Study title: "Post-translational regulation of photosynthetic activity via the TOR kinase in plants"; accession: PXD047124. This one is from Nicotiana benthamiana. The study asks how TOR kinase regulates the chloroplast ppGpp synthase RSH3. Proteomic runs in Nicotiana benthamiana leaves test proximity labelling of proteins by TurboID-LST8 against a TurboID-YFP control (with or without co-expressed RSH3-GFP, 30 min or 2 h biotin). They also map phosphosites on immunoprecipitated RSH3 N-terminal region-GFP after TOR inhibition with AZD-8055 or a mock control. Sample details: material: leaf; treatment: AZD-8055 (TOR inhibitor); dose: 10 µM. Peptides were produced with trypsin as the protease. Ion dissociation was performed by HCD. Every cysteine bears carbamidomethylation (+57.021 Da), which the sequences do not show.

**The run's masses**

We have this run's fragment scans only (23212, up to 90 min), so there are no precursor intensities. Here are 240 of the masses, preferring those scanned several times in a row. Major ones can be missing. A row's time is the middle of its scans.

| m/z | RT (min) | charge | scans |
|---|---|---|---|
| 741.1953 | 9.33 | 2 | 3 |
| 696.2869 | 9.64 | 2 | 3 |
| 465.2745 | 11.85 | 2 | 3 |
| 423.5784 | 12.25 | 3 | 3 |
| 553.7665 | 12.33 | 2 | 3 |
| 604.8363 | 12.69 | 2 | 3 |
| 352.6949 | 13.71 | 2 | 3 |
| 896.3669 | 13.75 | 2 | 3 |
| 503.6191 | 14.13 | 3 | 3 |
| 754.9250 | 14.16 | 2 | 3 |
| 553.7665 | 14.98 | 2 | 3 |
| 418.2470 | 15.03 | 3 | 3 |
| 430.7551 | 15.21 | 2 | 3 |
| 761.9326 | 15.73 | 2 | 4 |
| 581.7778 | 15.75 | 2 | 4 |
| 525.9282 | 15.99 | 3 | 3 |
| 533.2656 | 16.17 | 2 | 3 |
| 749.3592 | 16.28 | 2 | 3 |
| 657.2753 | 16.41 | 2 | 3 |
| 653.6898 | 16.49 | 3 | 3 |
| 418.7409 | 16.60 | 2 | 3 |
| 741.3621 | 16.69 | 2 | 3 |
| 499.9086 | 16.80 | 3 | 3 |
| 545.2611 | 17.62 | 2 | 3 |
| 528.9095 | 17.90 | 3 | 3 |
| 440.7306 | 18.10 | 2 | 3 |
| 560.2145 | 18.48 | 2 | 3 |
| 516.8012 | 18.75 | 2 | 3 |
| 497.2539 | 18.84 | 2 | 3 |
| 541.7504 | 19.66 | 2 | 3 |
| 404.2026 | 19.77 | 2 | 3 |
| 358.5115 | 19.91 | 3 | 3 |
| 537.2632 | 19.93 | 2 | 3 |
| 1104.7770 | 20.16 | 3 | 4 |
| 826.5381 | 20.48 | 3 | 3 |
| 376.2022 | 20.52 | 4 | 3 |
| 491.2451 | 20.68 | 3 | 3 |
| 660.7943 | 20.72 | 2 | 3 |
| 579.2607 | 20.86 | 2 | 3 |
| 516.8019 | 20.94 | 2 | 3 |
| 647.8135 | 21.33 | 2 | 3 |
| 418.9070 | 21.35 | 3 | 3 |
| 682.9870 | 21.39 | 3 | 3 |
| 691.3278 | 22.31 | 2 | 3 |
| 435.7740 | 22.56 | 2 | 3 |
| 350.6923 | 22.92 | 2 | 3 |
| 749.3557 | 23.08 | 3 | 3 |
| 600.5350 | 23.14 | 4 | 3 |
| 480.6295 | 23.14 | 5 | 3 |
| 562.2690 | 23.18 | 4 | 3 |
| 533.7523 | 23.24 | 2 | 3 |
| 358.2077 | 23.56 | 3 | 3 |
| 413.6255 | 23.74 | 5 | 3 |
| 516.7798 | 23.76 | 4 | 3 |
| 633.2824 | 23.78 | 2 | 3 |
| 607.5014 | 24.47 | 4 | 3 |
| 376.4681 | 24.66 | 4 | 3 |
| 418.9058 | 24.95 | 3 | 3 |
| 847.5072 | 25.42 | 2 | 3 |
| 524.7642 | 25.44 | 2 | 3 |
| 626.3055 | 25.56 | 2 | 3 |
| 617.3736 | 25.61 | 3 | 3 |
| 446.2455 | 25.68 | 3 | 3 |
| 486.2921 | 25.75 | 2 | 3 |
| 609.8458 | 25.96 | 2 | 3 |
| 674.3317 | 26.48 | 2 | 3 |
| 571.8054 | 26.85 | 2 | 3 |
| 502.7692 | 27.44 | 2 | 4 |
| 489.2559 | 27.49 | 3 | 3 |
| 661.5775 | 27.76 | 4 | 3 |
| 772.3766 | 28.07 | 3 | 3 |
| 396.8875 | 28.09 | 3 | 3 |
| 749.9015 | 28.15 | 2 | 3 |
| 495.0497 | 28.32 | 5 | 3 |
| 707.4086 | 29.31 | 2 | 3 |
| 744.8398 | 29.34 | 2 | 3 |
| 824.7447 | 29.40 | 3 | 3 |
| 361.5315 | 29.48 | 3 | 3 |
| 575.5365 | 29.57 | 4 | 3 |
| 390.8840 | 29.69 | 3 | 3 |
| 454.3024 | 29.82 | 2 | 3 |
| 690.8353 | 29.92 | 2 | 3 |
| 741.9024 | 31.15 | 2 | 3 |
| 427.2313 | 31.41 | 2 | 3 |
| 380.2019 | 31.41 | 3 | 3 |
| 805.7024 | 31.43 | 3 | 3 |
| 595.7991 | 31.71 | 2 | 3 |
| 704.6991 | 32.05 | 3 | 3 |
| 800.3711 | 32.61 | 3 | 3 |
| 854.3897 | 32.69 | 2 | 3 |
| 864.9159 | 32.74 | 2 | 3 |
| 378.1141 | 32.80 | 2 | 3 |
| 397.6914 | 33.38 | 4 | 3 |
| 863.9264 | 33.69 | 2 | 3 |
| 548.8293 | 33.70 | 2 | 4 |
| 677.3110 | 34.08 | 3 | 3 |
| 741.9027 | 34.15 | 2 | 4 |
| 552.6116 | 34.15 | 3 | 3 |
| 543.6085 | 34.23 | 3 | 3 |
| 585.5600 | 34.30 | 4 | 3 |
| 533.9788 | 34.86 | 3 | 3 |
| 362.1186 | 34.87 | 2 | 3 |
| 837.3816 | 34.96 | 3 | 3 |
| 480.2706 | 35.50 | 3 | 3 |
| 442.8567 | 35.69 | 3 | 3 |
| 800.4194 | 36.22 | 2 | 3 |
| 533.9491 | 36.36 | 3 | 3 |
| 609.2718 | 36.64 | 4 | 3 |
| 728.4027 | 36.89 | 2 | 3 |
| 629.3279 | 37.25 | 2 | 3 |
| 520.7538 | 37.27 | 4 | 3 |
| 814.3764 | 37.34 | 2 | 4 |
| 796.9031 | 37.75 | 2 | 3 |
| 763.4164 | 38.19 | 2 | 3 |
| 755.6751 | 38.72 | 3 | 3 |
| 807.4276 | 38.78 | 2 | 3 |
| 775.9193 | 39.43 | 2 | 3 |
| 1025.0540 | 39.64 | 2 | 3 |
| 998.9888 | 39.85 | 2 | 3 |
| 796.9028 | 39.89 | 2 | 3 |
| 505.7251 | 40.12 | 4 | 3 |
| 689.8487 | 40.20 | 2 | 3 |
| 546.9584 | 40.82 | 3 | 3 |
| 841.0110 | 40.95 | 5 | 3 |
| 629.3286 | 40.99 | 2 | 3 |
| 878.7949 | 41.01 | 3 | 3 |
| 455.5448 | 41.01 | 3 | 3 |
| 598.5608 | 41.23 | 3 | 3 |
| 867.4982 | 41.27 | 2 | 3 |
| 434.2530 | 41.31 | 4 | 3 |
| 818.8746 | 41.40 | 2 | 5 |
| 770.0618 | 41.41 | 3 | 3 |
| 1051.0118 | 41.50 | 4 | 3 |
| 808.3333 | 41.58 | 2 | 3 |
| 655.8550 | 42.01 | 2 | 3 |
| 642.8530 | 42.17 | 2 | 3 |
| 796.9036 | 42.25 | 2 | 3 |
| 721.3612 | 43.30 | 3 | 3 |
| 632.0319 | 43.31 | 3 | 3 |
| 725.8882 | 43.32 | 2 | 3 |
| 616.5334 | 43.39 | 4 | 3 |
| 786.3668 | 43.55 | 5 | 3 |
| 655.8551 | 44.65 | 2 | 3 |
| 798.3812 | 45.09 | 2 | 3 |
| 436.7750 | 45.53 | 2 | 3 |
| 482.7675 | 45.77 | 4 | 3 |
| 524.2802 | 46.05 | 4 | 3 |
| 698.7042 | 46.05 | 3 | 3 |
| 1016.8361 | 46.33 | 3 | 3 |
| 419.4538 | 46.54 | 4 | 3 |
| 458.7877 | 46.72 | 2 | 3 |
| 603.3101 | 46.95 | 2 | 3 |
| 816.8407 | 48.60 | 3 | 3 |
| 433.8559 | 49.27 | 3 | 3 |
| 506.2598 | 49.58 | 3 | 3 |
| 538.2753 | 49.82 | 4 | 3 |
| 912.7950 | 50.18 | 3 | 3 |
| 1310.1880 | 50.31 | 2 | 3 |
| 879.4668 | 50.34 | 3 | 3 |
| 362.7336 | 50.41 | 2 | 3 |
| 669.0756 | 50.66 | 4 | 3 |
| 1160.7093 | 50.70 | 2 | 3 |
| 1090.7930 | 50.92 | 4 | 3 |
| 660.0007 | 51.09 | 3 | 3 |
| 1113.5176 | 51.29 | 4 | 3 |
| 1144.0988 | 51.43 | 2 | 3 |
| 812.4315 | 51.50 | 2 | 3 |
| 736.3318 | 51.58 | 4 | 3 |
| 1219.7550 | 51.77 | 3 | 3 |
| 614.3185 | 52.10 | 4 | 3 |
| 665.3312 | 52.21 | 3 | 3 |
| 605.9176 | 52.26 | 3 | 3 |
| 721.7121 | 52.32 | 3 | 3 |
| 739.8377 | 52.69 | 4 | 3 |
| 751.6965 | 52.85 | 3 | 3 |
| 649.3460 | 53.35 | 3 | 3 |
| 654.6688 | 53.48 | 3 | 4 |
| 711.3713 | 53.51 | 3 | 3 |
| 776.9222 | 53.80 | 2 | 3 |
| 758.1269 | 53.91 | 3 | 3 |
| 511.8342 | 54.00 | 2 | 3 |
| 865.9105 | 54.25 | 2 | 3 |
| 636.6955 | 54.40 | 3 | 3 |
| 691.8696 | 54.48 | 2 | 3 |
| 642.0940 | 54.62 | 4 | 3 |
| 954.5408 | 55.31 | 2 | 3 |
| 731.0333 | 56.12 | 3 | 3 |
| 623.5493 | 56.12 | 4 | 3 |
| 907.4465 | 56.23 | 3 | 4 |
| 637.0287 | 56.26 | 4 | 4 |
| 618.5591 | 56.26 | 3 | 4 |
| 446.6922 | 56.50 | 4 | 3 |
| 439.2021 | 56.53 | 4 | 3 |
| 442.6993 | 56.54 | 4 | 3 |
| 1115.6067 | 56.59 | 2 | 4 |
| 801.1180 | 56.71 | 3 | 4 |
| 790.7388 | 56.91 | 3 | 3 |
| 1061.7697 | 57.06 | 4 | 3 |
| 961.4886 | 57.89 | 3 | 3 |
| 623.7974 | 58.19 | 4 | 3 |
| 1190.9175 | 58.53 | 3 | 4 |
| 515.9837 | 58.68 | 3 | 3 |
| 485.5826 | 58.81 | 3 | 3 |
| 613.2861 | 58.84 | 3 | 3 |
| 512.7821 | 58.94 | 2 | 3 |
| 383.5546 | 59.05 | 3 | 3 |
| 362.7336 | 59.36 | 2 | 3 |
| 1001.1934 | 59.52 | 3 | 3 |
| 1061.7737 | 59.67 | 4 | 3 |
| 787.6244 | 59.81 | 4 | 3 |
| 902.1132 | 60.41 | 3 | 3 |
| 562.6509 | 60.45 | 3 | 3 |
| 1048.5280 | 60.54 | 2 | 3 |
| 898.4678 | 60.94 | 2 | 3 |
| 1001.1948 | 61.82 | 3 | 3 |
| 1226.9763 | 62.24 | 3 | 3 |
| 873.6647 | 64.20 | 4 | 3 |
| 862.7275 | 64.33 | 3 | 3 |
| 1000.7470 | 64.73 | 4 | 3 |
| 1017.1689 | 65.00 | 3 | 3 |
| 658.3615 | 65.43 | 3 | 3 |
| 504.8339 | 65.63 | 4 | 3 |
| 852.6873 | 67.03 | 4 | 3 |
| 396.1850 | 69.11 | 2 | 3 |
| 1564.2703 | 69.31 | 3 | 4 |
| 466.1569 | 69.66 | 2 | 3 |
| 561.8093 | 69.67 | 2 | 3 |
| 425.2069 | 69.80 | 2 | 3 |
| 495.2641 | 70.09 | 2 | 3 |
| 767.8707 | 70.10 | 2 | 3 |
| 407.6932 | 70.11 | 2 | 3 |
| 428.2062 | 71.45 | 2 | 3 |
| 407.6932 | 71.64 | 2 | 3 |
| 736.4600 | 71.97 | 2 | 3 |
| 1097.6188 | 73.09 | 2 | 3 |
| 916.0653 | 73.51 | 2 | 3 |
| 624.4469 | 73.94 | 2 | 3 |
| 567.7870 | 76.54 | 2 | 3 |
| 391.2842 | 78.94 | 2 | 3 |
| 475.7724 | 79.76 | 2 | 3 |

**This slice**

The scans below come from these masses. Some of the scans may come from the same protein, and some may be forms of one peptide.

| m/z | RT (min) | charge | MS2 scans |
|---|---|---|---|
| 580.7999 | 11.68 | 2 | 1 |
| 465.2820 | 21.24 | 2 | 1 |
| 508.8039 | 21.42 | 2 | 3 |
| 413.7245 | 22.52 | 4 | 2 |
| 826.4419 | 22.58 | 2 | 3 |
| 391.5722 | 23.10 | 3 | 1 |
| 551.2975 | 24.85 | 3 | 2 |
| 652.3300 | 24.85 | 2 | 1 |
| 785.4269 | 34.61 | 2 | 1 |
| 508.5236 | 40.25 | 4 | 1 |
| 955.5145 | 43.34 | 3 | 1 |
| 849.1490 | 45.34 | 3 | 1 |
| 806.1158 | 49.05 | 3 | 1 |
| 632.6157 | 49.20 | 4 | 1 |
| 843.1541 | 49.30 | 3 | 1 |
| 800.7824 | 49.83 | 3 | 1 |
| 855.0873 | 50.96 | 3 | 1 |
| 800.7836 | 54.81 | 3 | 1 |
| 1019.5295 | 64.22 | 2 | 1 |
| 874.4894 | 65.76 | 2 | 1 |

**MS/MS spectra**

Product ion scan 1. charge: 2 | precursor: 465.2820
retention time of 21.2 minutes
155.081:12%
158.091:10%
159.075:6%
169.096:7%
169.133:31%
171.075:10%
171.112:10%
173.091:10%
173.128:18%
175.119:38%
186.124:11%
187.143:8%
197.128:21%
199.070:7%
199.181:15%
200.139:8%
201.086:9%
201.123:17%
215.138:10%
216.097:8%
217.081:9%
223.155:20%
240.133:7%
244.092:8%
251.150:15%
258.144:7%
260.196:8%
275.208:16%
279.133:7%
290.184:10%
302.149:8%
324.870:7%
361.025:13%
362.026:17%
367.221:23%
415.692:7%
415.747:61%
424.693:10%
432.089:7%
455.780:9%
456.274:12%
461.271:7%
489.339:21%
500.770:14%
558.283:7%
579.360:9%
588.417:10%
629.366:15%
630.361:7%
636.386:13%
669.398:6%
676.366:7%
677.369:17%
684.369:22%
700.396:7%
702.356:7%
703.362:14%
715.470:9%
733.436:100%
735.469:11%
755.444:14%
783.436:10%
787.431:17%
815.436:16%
Peak identities: 175.12 = y1+ +R | 579.36 = y5+ | 290.18 = y5++ | 636.39 = y6+ +G | 733.44 = y7+ +P | 367.22 = y7++ | 415.75 = y8++ +P | 197.13 = b2+ +VP | 755.44 = b8+ | 158.09 = y1-NH3+ | 169.13 = a2+ | 456.27 = p-H2O++
Leading candidate: VPPGPPPLR
How sure: moderate
Protein: Histone deacetylase complex subunit SAP18-like isoform X1 (LOC107761194, A0AC58RMN6, Nicotiana tabacum), if the peptide is right

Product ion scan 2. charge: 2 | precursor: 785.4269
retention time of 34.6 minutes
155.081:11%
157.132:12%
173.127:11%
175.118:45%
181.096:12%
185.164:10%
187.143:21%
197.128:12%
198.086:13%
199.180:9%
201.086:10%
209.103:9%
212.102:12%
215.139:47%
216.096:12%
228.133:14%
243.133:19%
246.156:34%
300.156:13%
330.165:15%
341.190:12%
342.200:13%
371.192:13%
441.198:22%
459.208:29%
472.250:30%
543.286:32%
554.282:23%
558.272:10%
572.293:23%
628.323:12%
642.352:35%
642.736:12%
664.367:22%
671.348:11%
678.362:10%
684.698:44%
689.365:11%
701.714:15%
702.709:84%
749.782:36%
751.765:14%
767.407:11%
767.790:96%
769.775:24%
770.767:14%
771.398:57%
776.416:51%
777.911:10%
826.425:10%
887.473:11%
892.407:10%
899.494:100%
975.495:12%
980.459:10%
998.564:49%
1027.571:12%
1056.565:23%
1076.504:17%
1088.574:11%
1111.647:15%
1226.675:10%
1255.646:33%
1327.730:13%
Peak identities: 175.12 = y1+ +R | 246.16 = y2+ +A | 472.25 = y4+ +PE | 543.29 = y5+ +A | 642.35 = y6+ +V | 771.40 = y7+ +E | 899.49 = y8+ +K | 998.56 = y9+ +V | 1111.65 = y10+ +L | 1226.68 = y11+ +D | 1327.73 = y12+ +T | 664.37 = y12++ | 243.13 = b2+ +EL | 459.21 = b4+ +TD | 572.29 = b5+ +L | 1027.57 = b9+ | 441.20 = b4-H2O+ | 554.28 = b5-H2O+ | 689.37 = b13-H2O++ | 215.14 = a2+ | 776.42 = p-H2O++ | 201.09 = int EA | 300.16 = int EVA | 330.17 = int LTD
Leading candidate: ELTDLVKEVAPEAR
How sure: very high
Protein: Histone deacetylase complex subunit SAP18-like isoform X1 (LOC107761194, A0AC58RMN6, Nicotiana tabacum)

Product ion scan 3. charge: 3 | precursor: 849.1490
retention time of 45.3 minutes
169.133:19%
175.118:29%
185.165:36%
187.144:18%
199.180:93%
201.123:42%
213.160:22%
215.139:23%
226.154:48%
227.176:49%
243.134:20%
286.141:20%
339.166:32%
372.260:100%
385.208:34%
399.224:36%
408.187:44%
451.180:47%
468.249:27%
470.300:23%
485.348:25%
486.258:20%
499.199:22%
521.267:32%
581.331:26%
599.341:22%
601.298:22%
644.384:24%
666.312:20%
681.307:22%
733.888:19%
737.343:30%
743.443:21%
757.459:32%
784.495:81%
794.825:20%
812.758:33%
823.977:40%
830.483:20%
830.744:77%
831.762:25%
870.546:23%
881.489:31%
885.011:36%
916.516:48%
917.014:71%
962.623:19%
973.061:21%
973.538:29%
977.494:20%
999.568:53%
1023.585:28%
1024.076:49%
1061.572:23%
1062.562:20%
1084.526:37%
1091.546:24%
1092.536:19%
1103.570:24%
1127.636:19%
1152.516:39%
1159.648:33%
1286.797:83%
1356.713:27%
Peak identities: 372.26 = y3+ +PKK | 485.35 = y4+ +L | 962.62 = y8+ | 1286.80 = y11+ +PNI | 823.98 = y15++ | 881.49 = y16++ +N(+0.98) | 917.01 = y17++ +A | 1024.08 = y19++ +TI | 227.18 = b2+ +LL | 399.22 = b4+ +GD | 599.34 = b6+ +VT | 885.01 = y17-CH4SO++ | 581.33 = b6-H2O+ | 199.18 = a2+ | 286.14 = int LGD | 385.21 = int LGDV
Leading candidate: LLGDVTIAN(+0.98)GGVM(+15.99)PNIHNLLLPKK at M+1
How sure: high
Protein: Histone H2A (LOC104249036, A0A1U7YHX2, Nicotiana sylvestris)

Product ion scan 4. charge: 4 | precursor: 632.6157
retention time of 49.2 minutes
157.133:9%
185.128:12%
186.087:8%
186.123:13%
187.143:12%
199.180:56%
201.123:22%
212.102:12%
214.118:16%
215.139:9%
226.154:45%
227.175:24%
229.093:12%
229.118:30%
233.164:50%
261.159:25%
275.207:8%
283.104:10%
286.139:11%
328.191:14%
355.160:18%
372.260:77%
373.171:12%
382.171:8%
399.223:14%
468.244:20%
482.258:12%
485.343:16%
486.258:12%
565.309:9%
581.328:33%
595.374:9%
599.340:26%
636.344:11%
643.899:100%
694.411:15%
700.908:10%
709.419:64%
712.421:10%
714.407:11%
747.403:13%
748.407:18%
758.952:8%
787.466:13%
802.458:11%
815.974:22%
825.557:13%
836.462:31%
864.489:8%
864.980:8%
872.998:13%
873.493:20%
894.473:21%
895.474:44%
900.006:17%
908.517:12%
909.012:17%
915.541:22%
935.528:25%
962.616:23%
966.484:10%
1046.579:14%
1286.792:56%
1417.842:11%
Peak identities: 275.21 = y2+ +KK | 372.26 = y3+ +P | 485.34 = y4+ +L | 825.56 = y7+ +NLL | 962.62 = y8+ +H | 595.37 = y10++ +NI | 1286.79 = y11+ +P | 643.90 = y11++ | 1417.84 = y12+ +M | 709.42 = y12++ | 758.95 = y13++ +V | 787.47 = y14++ +G | 815.97 = y15++ +G | 873.00 = y16++ +N | 908.52 = y17++ +A | 227.18 = b2+ +LL | 399.22 = b4+ +GD | 599.34 = b6+ +VT | 712.42 = b7+ +I | 700.91 = y12-NH3++ | 864.49 = y16-NH3++ | 900.01 = y17-NH3++ | 581.33 = b6-H2O+ | 694.41 = b7-H2O+ | 199.18 = a2+ | 157.13 = int IA-CO | 185.13 = int IA | 186.09 = int AN | 187.14 = int TI-CO | 201.12 = int VT | 212.10 = int PN | 214.12 = int GGV | 215.14 = int TI | 226.15 = int PK | 229.09 = int NGG | 286.14 = int LGD | 373.17 = int GDVT | 873.49 = y16++ 13C | 909.01 = y17++ 13C
Leading candidate: LLGDVTIANGGVMPNIHNLLLPKK
How sure: very high
Protein: Histone H2A (LOC104249036, A0A1U7YHX2, Nicotiana sylvestris)

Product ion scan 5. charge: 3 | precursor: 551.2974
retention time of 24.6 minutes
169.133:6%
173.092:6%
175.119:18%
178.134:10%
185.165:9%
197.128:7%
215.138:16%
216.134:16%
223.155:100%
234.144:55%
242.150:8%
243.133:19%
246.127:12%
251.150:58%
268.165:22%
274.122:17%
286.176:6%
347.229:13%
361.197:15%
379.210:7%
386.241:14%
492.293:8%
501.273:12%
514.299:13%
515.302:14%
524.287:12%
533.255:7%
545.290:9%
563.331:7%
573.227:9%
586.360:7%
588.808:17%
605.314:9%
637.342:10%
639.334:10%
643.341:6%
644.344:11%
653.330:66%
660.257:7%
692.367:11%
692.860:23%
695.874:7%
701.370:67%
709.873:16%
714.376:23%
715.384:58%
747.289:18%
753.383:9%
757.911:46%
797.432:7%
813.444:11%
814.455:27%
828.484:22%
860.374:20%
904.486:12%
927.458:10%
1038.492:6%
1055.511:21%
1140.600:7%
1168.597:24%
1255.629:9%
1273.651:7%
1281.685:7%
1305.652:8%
Peak identities: 234.14 = y2+ +SK | 347.23 = y3+ +L | 605.31 = y5+ +EE | 637.34 = y11++ | 701.37 = y12++ +Q | 757.91 = y13++ +I | 251.15 = b2+ +HI | 379.21 = b3+ +Q | 492.29 = b4+ +L | 563.33 = b5+ +A | 524.29 = b9++ | 588.81 = b10++ +E | 1305.65 = b11+ +E | 653.33 = b11++ | 709.87 = b12++ +L | 753.38 = b13++ +S | 216.13 = y2-H2O+ | 692.37 = y12-H2O++ | 692.86 = y12-NH3++ | 361.20 = b3-H2O+ | 223.16 = a2+ | 215.14 = int EL-CO | 242.15 = int IQ | 243.13 = int EL
Leading candidate: HIQLAVRNDEELSK
How sure: very high
Protein: Histone H2A (LOC104249036, A0A1U7YHX2, Nicotiana sylvestris)

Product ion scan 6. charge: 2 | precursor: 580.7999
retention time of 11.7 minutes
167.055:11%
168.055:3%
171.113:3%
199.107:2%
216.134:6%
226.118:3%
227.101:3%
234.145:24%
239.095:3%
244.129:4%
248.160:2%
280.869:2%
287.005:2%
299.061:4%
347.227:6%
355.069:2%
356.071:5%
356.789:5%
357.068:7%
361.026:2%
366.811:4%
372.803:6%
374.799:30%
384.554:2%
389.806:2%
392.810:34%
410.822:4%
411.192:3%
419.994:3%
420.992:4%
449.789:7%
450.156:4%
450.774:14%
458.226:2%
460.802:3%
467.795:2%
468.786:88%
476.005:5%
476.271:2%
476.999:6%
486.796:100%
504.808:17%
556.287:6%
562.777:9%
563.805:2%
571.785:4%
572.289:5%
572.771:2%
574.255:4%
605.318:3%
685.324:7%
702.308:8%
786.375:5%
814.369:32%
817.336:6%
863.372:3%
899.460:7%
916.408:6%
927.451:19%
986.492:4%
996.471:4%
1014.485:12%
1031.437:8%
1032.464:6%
Against scan 5, this peptide measures about 491.29 Da lighter. The peaks in common include scan 5's y2+, y3+ and y5+. Shifted by that mass: that scan's b11+ to 814.37 (b7+ here).
Peak identities: 234.15 = y2+ +SK | 347.23 = y3+ +L | 476.27 = y4+ +E | 605.32 = y5+ +E | 171.11 = b2+ +AV | 556.29 = b5+ +RND | 685.32 = b6+ +E | 814.37 = b7+ +E | 927.45 = b8+ +L | 1014.49 = b9+ +S | 216.13 = y2-H2O+ | 996.47 = b9-H2O+ | 786.38 = a7+ | 899.46 = a8+ | 986.49 = a9+ | 572.29 = p-NH3++
Leading candidate: AVRNDEELSK
How sure: very high
Protein: Histone H2A (LOC104249036, A0A1U7YHX2, Nicotiana sylvestris)

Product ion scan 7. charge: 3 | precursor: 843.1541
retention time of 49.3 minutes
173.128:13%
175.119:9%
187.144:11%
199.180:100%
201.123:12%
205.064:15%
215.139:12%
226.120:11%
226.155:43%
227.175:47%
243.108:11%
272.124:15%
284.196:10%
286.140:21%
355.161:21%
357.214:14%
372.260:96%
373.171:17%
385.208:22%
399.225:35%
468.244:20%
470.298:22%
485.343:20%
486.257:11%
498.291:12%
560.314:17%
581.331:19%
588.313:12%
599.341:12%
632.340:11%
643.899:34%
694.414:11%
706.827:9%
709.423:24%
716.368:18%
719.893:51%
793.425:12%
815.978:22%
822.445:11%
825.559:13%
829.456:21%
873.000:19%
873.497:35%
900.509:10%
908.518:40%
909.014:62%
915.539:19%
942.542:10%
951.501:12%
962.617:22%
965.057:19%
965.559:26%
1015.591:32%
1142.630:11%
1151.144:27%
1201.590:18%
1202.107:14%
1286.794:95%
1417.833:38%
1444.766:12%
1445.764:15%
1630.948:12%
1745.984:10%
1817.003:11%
The same neutral mass as scan 4, at another charge and at about the same time. Shared peaks include that scan's y8+, y11+, y11++, y12+, y12++, y15++, y16++ and y17++.
Peak identities: 372.26 = y3+ +PKK | 485.34 = y4+ +L | 825.56 = y7+ +NLL | 962.62 = y8+ +H | 1286.79 = y11+ +PNI | 643.90 = y11++ | 1417.83 = y12+ +M | 709.42 = y12++ | 1630.95 = y15+ +GGV | 815.98 = y15++ | 873.00 = y16++ +N | 908.52 = y17++ +A | 965.06 = y18++ +I | 1015.59 = y19++ +T | 1151.14 = y22++ +GDV | 227.18 = b2+ +LL | 284.20 = b3+ +G | 399.23 = b4+ +D | 498.29 = b5+ +V | 599.34 = b6+ +T | 1142.63 = y22-NH3++ | 581.33 = b6-H2O+ | 694.41 = b7-H2O+ | 199.18 = a2+ | 470.30 = a5+ | 173.13 = int VT-CO | 187.14 = int TI-CO | 201.12 = int VT | 215.14 = int TI | 226.16 = int PK | 243.11 = int ANG | 272.12 = int GDV | 286.14 = int LGD | 373.17 = int GDVT | 385.21 = int LGDV | 873.50 = y16++ 13C | 909.01 = y17++ 13C | 965.56 = y18++ 13C
Leading candidate: LLGDVTIANGGVMPNIHNLLLPKK
How sure: very high
Protein: Histone H2A (LOC104249036, A0A1U7YHX2, Nicotiana sylvestris)

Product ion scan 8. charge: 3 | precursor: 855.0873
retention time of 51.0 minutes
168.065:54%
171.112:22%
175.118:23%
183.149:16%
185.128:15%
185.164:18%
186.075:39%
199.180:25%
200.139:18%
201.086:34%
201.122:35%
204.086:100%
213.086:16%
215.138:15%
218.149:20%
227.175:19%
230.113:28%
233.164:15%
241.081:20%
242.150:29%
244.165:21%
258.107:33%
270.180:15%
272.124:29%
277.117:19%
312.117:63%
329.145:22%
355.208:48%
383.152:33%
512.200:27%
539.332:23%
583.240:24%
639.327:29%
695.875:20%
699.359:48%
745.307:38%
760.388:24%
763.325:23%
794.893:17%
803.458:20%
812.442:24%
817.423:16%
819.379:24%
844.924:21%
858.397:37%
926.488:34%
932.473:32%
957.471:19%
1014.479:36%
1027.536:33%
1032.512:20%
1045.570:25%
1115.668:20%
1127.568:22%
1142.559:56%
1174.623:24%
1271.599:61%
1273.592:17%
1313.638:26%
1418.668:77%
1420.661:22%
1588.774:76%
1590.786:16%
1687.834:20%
Peak identities: 218.15 = y2+ +AK | 355.21 = y3+ +H | 539.33 = y5+ +AI | 699.36 = y6+ +C | 812.44 = y7+ +L | 926.49 = y8+ +N | 1027.54 = y9+ +T | 1142.56 = y10+ +D | 1271.60 = y11+ +E | 1418.67 = y12+ +F | 1588.77 = y14+ +GL | 794.89 = y14++ | 1687.83 = y15+ +V | 258.11 = b2+ +QE | 329.15 = b3+ +A | 763.33 = b7+ | 200.14 = y2-H2O+ | 201.12 = y2-NH3+ | 241.08 = b2-NH3+ | 312.12 = b3-NH3+ | 383.15 = b4-NH3+ | 512.20 = b5-NH3+ | 583.24 = b6-NH3+ | 745.31 = b7-H2O+ | 858.40 = b8-H2O+ | 957.47 = b9-H2O+ | 1014.48 = b10-H2O+ | 1127.57 = b11-H2O+ | 230.11 = a2+ | 171.11 = int GL | 185.13 = int AI | 201.09 = int EA | 270.18 = int LVG | 272.12 = int EAA | 277.12 = int FE
Leading candidate: QEAAEAYLVGLFEDTNLCAIHAK
How sure: very high
Protein: Histone H3.2 (B34, Q76MV0, Nicotiana tabacum) (or a close relative)

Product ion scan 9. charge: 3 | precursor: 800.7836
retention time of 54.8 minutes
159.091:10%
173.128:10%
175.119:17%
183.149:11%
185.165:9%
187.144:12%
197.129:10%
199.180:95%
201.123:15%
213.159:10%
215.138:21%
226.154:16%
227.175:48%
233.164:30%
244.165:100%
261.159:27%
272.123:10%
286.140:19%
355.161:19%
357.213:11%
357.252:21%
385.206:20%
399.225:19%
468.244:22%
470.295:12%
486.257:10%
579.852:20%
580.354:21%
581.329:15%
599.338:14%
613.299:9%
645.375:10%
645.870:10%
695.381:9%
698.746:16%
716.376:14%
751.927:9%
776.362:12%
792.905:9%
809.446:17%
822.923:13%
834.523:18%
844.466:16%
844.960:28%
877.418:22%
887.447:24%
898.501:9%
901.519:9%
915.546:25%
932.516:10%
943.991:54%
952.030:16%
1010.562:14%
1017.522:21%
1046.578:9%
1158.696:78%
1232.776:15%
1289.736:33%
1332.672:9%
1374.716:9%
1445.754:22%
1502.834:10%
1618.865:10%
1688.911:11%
Compared with scan 4, the neutral mass is about 127.10 Da lighter. The peaks in common include that scan's b2+, b4+ and b6+. Shifted by that mass, divided by the ion's charge: that scan's y16++ to 809.45 (y15++ here), y17++ to 844.96 (y16++ here).
Peak identities: 244.17 = y2+ +PK | 357.25 = y3+ +L | 834.52 = y7+ | 1158.70 = y10+ +PNI | 579.85 = y10++ | 1289.74 = y11+ +M | 645.38 = y11++ | 1502.83 = y14+ +GGV | 751.93 = y14++ | 809.45 = y15++ +N(+0.98) | 1688.91 = y16+ +A | 844.96 = y16++ | 901.52 = y17++ +I | 952.03 = y18++ +T | 227.18 = b2+ +LL | 399.23 = b4+ +GD | 599.34 = b6+ +VT | 898.50 = b9+ +IAN(+0.98) | 226.15 = y2-H2O+ | 581.33 = b6-H2O+ | 199.18 = a2+ | 173.13 = int VT-CO | 187.14 = int TI-CO | 197.13 = int TI-H2O | 201.12 = int VT | 215.14 = int TI | 272.12 = int GDV | 286.14 = int LGD | 385.21 = int LGDV | 580.35 = y10++ 13C
Leading candidate: LLGDVTIAN(+0.98)GGVMPNIHNLLLPK
How sure: very high
Protein: Histone H2A (LOC104249036, A0A1U7YHX2, Nicotiana sylvestris)

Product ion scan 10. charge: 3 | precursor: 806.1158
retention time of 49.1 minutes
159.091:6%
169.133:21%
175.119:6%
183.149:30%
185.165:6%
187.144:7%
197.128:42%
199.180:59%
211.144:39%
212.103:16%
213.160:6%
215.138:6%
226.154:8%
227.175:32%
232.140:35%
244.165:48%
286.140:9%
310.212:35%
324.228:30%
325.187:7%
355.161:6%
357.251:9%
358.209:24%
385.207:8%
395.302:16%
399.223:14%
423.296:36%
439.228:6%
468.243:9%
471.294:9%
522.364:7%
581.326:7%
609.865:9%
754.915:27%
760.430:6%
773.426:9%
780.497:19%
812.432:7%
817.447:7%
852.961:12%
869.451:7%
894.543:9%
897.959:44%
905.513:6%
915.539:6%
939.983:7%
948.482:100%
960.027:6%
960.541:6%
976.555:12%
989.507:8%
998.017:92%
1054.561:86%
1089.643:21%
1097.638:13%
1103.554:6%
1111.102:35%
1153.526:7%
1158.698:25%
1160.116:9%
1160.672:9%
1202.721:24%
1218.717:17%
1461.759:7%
Relative to scan 9, the neutral mass is about 16.00 Da heavier. Shared peaks include that scan's b2+, b4+, y2+, y3+ and y10+. Shifted by that mass, divided by the ion's charge: scan 9's y15++ to 817.45, y16++ to 852.96, y18++ to 960.03.
Peak identities: 244.17 = y2+ +PK | 357.25 = y3+ +L | 1158.70 = y10+ | 817.45 = y15++ | 852.96 = y16++ +A | 960.03 = y18++ +TI | 227.18 = b2+ +LL | 399.22 = b4+ +GD | 226.15 = y2-H2O+ | 581.33 = b6-H2O+ | 199.18 = a2+
Leading candidate: LLGDVTIAN(+0.98)GGVM(+15.99)PNIHNLLLPK
How sure: moderate
Protein: Histone H2A (LOC104249036, A0A1U7YHX2, Nicotiana sylvestris), if the peptide is right

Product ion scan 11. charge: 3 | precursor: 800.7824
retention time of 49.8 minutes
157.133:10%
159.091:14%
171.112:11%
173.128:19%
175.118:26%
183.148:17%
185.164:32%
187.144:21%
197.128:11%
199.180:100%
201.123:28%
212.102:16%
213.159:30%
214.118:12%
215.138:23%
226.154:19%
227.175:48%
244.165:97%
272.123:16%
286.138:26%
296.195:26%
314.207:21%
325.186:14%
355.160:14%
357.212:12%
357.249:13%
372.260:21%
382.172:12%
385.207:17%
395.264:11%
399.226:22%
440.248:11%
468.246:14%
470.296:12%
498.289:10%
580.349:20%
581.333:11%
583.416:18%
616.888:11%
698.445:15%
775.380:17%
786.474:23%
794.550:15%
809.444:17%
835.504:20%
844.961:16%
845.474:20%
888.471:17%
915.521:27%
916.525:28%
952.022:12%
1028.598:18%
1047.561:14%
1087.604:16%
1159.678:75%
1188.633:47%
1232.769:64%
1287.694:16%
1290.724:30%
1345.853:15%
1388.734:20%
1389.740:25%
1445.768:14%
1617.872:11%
The same precursor as scan 9, but 5 min earlier. A modification may sit on another residue here, which would move the fragments between the two sites. The peaks in common include that scan's b2+, b4+, y2+, y3+, y15++, y16++ and y18++.
Peak identities: 244.17 = y2+ +PK | 357.25 = y3+ +L | 583.42 = y5+ +LL | 698.45 = y6+ +N(+0.98) | 835.50 = y7+ +H | 1159.68 = y10+ +PNI | 580.35 = y10++ | 1290.72 = y11+ +M | 1617.87 = y15+ | 809.44 = y15++ | 844.96 = y16++ +A | 952.02 = y18++ +TI | 227.18 = b2+ +LL | 399.23 = b4+ +GD | 498.29 = b5+ +V | 226.15 = y2-H2O+ | 581.33 = b6-H2O+ | 199.18 = a2+ | 470.30 = a5+ | 214.12 = int GGV | 272.12 = int GDV | 286.14 = int LGD | 296.20 = int VTI-H2O | 314.21 = int VTI | 325.19 = int PNI | 385.21 = int LGDV
Leading candidate: LLGDVTIANGGVMPNIHN(+0.98)LLLPK
How sure: very high
Protein: Histone H2A (LOC104249036, A0A1U7YHX2, Nicotiana sylvestris)

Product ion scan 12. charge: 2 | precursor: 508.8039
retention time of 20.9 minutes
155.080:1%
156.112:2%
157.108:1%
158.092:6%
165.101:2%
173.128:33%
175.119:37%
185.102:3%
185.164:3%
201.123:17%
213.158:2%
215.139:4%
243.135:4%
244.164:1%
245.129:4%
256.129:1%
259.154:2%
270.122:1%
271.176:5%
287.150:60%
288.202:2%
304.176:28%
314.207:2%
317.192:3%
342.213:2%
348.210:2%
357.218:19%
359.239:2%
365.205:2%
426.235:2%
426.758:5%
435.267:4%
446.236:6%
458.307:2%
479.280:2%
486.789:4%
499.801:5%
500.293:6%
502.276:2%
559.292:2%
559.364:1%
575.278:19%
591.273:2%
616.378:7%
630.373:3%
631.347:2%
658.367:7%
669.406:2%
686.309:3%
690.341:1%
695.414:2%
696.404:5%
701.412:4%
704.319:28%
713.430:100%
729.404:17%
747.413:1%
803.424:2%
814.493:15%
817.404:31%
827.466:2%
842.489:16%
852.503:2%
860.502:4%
Peak identities: 175.12 = y1+ +R | 288.20 = y2+ +L | 359.24 = y3+ +A | 458.31 = y4+ +V | 616.38 = y6+ +GT | 713.43 = y7+ +P | 357.22 = y7++ | 435.27 = y8++ +R | 304.18 = b2+ +FR | 559.29 = b5+ +PGT | 658.37 = b6+ +V | 729.40 = b7+ +A | 365.21 = b7++ | 842.49 = b8+ +L | 157.11 = y1-H2O+ | 158.09 = y1-NH3+ | 271.18 = y2-NH3+ | 342.21 = y3-NH3+ | 695.41 = y7-H2O+ | 696.40 = y7-NH3+ | 348.21 = y7-H2O++ | 852.50 = y8-NH3+ | 426.76 = y8-NH3++ | 287.15 = b2-NH3+ | 630.37 = a6+ | 701.41 = a7+ | 814.49 = a8+ | 499.80 = p-H2O++ | 500.29 = p-NH3++ | 155.08 = int PG | 173.13 = int TV-CO | 201.12 = int TV | 256.13 = int PGT | 426.24 = int PGTVA
Leading candidate: FRPGTVALR
How sure: very high
Protein: Histone H3.2 (B34, Q76MV0, Nicotiana tabacum)

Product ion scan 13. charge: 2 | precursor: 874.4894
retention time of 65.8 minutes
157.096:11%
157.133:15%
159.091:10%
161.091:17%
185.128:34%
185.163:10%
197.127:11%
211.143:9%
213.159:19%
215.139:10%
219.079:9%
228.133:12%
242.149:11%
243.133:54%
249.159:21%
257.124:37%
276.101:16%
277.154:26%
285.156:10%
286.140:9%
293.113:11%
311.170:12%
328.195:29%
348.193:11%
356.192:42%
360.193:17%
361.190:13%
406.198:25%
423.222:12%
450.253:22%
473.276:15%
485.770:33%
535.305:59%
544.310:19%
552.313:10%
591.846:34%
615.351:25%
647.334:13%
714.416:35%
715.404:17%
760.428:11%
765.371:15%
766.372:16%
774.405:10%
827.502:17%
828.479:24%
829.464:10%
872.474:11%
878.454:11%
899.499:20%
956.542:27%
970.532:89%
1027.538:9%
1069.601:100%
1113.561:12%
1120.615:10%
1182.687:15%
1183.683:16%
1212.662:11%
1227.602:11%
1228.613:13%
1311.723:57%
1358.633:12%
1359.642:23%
Peak identities: 161.09 = y2+ +AA | 157.10 = b2+ +VG | 228.13 = b3+ +A | 285.16 = b4+ +G | 356.19 = b5+ +A | 552.31 = b7+ +PV | 899.50 = b10+ +YLA | 970.53 = b11+ +A | 1069.60 = b12+ +V | 1182.69 = b13+ +L | 1311.72 = b14+ +E | 760.43 = y7-H2O+ | 328.20 = a5+ | 242.15 = int AAV | 257.12 = int GAGA | 348.19 = int YLA | 360.19 = int PVY | 406.20 = int LEY | 473.28 = int PVYL | 544.31 = int PVYLA | 615.35 = int PVYLAA | 1183.68 = b13+ 13C
Leading candidate: VGAGAPVYLAAVLEYLAA
How sure: very high
Protein: Histone H2A (LOC104249036, A0A1U7YHX2, Nicotiana sylvestris)

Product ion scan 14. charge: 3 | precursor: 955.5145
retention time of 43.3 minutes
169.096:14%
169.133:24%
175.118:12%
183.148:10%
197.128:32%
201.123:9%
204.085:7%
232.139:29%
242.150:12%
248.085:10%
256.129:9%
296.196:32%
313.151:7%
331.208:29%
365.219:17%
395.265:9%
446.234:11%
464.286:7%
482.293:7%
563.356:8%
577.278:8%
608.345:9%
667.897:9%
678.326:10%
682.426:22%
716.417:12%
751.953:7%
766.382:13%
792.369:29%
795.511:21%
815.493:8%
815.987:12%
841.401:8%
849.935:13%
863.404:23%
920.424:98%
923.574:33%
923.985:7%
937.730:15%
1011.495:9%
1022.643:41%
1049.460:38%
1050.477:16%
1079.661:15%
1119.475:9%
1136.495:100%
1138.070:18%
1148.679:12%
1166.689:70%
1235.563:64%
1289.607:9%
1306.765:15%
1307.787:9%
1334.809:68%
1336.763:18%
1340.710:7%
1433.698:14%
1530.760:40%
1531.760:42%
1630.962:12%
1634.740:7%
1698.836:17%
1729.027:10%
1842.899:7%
Peak identities: 175.12 = y1+ +R | 232.14 = y2+ +G | 331.21 = y3+ +V | 446.23 = y4+ +D | 577.28 = y5+ +M | 678.33 = y6+ +T | 792.37 = y7+ +N | 863.40 = y8+ +A | 920.42 = y9+ +G | 1049.46 = y10+ +E | 1136.50 = y11+ +S | 1235.56 = y12+ +V | 1433.70 = y14+ +VV | 1530.76 = y15+ +P | 1698.84 = y17+ +PA | 849.94 = y17++ | 1842.90 = y19+ +GS | 682.43 = b6+ | 795.51 = b7+ +L | 923.57 = b8+ +Q | 1022.64 = b9+ +V | 1079.66 = b10+ +G | 1166.69 = b11+ +S | 667.90 = b13++ +PA | 716.42 = b14++ +P | 815.49 = b16++ +VV | 1729.03 = b17+ +V | 1119.48 = y11-NH3+ | 841.40 = y17-NH3++ | 1148.68 = b11-H2O+ | 169.10 = int PA | 169.13 = int PV-CO | 197.13 = int PV | 242.15 = int LQ | 256.13 = int SPA | 296.20 = int PVV | 313.15 = int GSPA | 365.22 = int PAPV | 395.27 = int PVVV | 464.29 = int PAPVV | 563.36 = int PAPVVV | 1531.76 = y15+ 13C
Leading candidate: IIRDAILQVGSPAPVVVSEGANTMDVGR
How sure: very high
Protein: 2-hydroxyacyl-CoA lyase (LOC107825460, A0A1S4D325, Nicotiana tabacum)

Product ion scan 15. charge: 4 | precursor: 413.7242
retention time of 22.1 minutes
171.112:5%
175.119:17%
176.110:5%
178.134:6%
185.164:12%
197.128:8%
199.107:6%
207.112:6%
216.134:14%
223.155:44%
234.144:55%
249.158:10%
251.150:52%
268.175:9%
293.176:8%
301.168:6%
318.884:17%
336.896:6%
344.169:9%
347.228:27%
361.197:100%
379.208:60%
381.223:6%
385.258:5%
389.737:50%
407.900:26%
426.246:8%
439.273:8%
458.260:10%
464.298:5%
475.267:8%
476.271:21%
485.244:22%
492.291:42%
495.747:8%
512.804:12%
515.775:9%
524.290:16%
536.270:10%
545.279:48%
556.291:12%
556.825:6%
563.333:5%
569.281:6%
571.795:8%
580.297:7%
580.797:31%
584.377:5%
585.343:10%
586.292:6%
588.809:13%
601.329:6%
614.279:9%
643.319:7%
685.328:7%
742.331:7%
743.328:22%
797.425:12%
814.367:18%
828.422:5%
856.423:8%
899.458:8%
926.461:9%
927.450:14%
The same neutral mass as scan 5, at another charge, but 3 min earlier. Recurring here: that scan's b2+, b3+, b4+, b5+, b9++, b10++, y2+ and y3+.
Peak identities: 234.14 = y2+ +SK | 347.23 = y3+ +L | 476.27 = y4+ +E | 495.75 = y8++ | 545.28 = y9++ +V | 580.80 = y10++ +A | 251.15 = b2+ +HI | 379.21 = b3+ +Q | 492.29 = b4+ +L | 563.33 = b5+ +A | 524.29 = b9++ | 588.81 = b10++ +E | 216.13 = y2-H2O+ | 458.26 = y4-H2O+ | 536.27 = y9-H2O++ | 571.80 = y10-H2O++ | 361.20 = b3-H2O+ | 475.27 = b4-NH3+ | 515.78 = b9-NH3++ | 580.30 = b10-NH3++ | 223.16 = a2+ | 464.30 = a4+ | 171.11 = int AV | 485.24 = int VRND
Leading candidate: HIQLAVRNDEELSK
How sure: very high
Protein: Histone H2A (LOC104249036, A0A1U7YHX2, Nicotiana sylvestris)

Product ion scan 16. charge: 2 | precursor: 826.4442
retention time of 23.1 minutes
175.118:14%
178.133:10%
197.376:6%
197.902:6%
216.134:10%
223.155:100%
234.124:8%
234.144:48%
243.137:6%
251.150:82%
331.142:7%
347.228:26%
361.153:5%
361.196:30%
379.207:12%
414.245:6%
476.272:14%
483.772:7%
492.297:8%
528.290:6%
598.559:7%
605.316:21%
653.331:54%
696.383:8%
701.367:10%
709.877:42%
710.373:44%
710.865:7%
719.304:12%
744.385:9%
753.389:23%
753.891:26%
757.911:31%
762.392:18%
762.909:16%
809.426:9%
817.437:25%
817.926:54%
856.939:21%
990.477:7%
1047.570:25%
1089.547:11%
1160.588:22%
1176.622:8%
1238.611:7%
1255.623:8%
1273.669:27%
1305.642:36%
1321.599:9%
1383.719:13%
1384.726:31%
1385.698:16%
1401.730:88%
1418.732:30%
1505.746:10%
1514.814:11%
Same neutral mass as scan 5, at another charge. Recurring here: that scan's b11++, b12++, b13++, y2+, y3+, y5+, y12++ and y13++.
Peak identities: 234.14 = y2+ +SK | 347.23 = y3+ +L | 476.27 = y4+ +E | 605.32 = y5+ +E | 990.48 = y8+ +RND | 1089.55 = y9+ +V | 1160.59 = y10+ +A | 1273.67 = y11+ +L | 1401.73 = y12+ +Q | 701.37 = y12++ | 1514.81 = y13+ +I | 757.91 = y13++ | 251.15 = b2+ +HI | 379.21 = b3+ +Q | 492.30 = b4+ +L | 1047.57 = b9+ | 1176.62 = b10+ +E | 1305.64 = b11+ +E | 653.33 = b11++ | 1418.73 = b12+ +L | 709.88 = b12++ | 1505.75 = b13+ +S | 753.39 = b13++ | 216.13 = y2-H2O+ | 1383.72 = y12-H2O+ | 361.20 = b3-H2O+ | 744.39 = b13-H2O++ | 223.16 = a2+ | 817.44 = p-H2O++ | 817.93 = p-NH3++ | 710.37 = b12++ 13C | 753.89 = b13++ 13C
Leading candidate: HIQLAVRNDEELSK
How sure: very high
Protein: Histone H2A (LOC104249036, A0A1U7YHX2, Nicotiana sylvestris)

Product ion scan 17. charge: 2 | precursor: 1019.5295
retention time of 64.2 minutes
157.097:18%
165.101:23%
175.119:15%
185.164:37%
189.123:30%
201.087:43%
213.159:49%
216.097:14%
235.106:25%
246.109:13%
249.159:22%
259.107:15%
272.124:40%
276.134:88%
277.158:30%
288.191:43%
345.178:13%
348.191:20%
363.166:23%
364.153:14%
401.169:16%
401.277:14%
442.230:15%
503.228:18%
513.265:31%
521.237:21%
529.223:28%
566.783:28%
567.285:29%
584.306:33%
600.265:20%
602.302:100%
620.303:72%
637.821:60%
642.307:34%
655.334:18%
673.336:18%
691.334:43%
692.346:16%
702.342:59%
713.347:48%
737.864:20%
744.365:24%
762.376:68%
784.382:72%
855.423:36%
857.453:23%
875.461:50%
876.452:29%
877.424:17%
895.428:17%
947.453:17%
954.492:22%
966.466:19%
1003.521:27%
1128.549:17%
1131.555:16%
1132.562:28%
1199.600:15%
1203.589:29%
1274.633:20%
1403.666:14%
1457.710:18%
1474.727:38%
Peak identities: 189.12 = y2+ +GL | 288.19 = y3+ +V | 401.28 = y4+ +L | 276.13 = b2+ +FQ | 363.17 = b3+ +S | 521.24 = b5+ +SA | 620.30 = b6+ +V | 691.33 = b7+ +A | 762.38 = b8+ +A | 875.46 = b9+ +L | 1003.52 = b10+ +Q | 1132.56 = b11+ +E | 1203.59 = b12+ +A | 1274.63 = b13+ +A | 1403.67 = b14+ +E | 1474.73 = b15+ +A | 259.11 = b2-NH3+ | 503.23 = b5-H2O+ | 673.34 = b7-H2O+ | 744.37 = b8-H2O+ | 857.45 = b9-H2O+ | 157.10 = int VG | 185.16 = int LV-CO | 201.09 = int EA | 213.16 = int LV | 216.10 = int QS | 235.11 = int AY | 246.11 = int SSA | 272.12 = int EAA | 345.18 = int SSAV | 348.19 = int AYL | 401.17 = int EAAE | 442.23 = int ALQE
Leading candidate: FQSSAVAALQEAAEAYLVGL
How sure: very high
Protein: Histone H3.2 (B34, Q76MV0, Nicotiana tabacum)

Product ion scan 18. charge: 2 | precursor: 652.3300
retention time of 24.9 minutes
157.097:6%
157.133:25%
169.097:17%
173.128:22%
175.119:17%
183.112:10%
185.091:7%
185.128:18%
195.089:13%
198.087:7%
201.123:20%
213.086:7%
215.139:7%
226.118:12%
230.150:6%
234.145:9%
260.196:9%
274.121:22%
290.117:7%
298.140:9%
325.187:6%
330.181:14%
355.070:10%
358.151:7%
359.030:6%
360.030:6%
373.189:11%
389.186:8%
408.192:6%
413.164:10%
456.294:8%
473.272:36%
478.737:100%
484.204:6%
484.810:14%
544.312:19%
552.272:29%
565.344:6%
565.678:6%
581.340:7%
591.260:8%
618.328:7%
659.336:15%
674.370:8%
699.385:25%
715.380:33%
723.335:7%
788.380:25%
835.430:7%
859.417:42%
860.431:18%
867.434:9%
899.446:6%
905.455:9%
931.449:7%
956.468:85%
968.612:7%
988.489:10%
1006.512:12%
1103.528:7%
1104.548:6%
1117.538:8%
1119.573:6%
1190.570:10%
Peak identities: 234.15 = y2+ +SK | 473.27 = y5+ +PAA | 544.31 = y6+ +A | 659.34 = y7+ +D | 788.38 = y8+ +E | 859.42 = y9+ +A | 956.47 = y10+ +P | 478.74 = y10++ | 1103.53 = y11+ +F | 552.27 = y11++ | 1190.57 = y12+ +S | 201.12 = b2+ +IS | 183.11 = b2-H2O+ | 330.18 = b3-H2O+ | 173.13 = a2+ | 169.10 = int PA | 298.14 = int PAE | 413.16 = int PAED | 484.20 = int PAEDA
Leading candidate: ISFPAEDAPAASK
How sure: very high
Protein: Uncharacterized protein LOC104211903 isoform X1 (LOC104211903, A0A1U7VAP1, Nicotiana sylvestris)

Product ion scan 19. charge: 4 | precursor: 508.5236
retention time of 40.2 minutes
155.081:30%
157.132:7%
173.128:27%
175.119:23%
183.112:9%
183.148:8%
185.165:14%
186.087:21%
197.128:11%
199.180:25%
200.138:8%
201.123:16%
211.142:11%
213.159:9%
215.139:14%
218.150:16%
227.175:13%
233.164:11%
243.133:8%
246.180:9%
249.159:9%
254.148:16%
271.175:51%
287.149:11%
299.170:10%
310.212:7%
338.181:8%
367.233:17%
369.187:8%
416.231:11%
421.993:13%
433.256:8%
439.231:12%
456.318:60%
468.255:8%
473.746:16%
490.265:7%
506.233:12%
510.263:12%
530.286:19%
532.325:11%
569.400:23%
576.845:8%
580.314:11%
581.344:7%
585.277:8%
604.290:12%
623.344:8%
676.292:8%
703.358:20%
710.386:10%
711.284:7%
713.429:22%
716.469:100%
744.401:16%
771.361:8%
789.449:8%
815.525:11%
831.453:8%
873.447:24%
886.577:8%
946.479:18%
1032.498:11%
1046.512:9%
Peak identities: 218.15 = y2+ +AK | 604.29 = y5+ +QEE | 703.36 = y6+ +V | 831.45 = y7+ +K | 416.23 = y7++ | 946.48 = y8+ +D | 473.75 = y8++ | 530.29 = y9++ +I | 623.34 = y16+++ | 433.26 = b3+ +YLR | 532.33 = b4+ +V | 744.40 = b6+ +PD | 873.45 = b7+ +E | 200.14 = y2-H2O+ | 201.12 = y2-NH3+ | 249.16 = a2+ | 468.26 = int RVPD
Leading candidate: YLRVPDEVIDKVQEEAK
How sure: very high
Protein: Probable U6 snRNA-associated Sm-like protein LSm4 (Q43582, Nicotiana tabacum)

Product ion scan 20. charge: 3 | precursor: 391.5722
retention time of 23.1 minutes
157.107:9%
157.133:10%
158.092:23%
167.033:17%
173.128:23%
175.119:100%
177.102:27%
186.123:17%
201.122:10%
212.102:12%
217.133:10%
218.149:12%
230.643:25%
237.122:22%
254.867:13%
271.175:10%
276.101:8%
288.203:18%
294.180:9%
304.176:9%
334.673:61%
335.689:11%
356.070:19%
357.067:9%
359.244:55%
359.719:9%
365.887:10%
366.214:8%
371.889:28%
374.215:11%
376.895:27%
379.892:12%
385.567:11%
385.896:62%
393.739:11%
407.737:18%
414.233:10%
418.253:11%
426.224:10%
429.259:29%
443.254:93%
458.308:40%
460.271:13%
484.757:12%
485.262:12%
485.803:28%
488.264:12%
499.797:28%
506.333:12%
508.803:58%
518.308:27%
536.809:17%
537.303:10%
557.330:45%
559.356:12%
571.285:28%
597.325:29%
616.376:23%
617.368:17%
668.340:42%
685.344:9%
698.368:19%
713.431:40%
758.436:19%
Relative to scan 12, the neutral mass is about 156.10 Da heavier. Recurring here: scan 12's y1+, y2+, y3+, y4+, y6+ and y7+. Moved by the same mass, divided by the ion's charge: scan 12's b7++ to 443.25 (b8++ here).
Peak identities: 175.12 = y1+ +R | 288.20 = y2+ +L | 359.24 = y3+ +A | 458.31 = y4+ +V | 559.36 = y5+ +T | 616.38 = y6+ +G | 713.43 = y7+ +P | 508.80 = y9++ +FR | 304.18 = b2+ +RF | 230.64 = b3++ +R | 557.33 = b4+ +P | 407.74 = b7++ +GTV | 443.25 = b8++ +A | 499.80 = b9++ +L | 157.11 = y1-H2O+ | 158.09 = y1-NH3+ | 271.18 = y2-NH3+ | 597.33 = b5-NH3+ | 698.37 = b6-NH3+ | 385.57 = p-H2O+++ | 385.90 = p-NH3+++ | 173.13 = int TV-CO | 201.12 = int TV
Leading candidate: RFRPGTVALR
How sure: very high
Protein: Histone H3.2 (B34, Q76MV0, Nicotiana tabacum)

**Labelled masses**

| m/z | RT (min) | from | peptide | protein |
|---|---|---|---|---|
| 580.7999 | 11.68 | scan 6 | AVRNDEELSK | Histone H2A (A0A1U7YHX2) |
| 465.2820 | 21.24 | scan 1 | VPPGPPPLR (uncertain) | Histone deacetylase complex subunit SAP18-like isoform X1 (A0AC58RMN6), if the peptide is right |
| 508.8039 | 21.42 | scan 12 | FRPGTVALR | B34 |
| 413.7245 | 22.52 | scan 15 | HIQLAVRNDEELSK | Histone H2A (A0A1U7YHX2) |
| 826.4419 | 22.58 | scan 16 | HIQLAVRNDEELSK | Histone H2A (A0A1U7YHX2) |
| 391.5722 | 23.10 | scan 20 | RFRPGTVALR | B34 |
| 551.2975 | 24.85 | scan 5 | HIQLAVRNDEELSK | Histone H2A (A0A1U7YHX2) |
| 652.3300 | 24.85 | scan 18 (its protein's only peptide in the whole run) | ISFPAEDAPAASK | Uncharacterized protein LOC104211903 isoform X1 (A0A1U7VAP1) (rests on one peptide) |
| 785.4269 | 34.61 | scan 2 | ELTDLVKEVAPEAR | Histone deacetylase complex subunit SAP18-like isoform X1 (A0AC58RMN6) |
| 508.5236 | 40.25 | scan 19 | YLRVPDEVIDKVQEEAK | Probable U6 snRNA-associated Sm-like protein LSm4 (Q43582) |
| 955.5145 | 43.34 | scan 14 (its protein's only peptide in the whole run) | IIRDAILQVGSPAPVVVSEGANTMDVGR | 2-hydroxyacyl-CoA lyase (A0A1S4D325) (rests on one peptide) |
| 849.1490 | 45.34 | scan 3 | LLGDVTIAN(+0.98)GGVM(+15.99)PNIHNLLLPKK at M+1 | Histone H2A (A0A1U7YHX2) |
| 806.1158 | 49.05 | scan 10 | LLGDVTIAN(+0.98)GGVM(+15.99)PNIHNLLLPK (uncertain) | Histone H2A (A0A1U7YHX2), if the peptide is right |
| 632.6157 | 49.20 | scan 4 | LLGDVTIANGGVMPNIHNLLLPKK | Histone H2A (A0A1U7YHX2) |
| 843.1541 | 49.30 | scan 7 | LLGDVTIANGGVMPNIHNLLLPKK | Histone H2A (A0A1U7YHX2) |
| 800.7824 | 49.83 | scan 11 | LLGDVTIANGGVMPNIHN(+0.98)LLLPK | Histone H2A (A0A1U7YHX2) |
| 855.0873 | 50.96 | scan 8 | QEAAEAYLVGLFEDTNLCAIHAK | B34 (or a close relative) |
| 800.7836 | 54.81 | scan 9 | LLGDVTIAN(+0.98)GGVMPNIHNLLLPK | Histone H2A (A0A1U7YHX2) |
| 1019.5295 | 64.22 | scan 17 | FQSSAVAALQEAAEAYLVGL | B34 |
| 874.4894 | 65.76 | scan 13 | VGAGAPVYLAAVLEYLAA | Histone H2A (A0A1U7YHX2) |

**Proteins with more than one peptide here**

- Scans 3, 4, 5, 6, 7, 9, 11, 13, 15 and 16: 5 peptides of Histone H2A (LOC104249036, A0A1U7YHX2, Nicotiana sylvestris). These scans cover residues 45-62 and 84-121 of its 133 residues. Scan 10 may belong here too.
- Scans 8, 12, 17 and 20: 4 peptides of Histone H3.2 (B34, Q76MV0, Nicotiana tabacum). These scans cover residues 41-50 and 85-116 of its 136 residues. 1 of the peptides could also come from a close relative.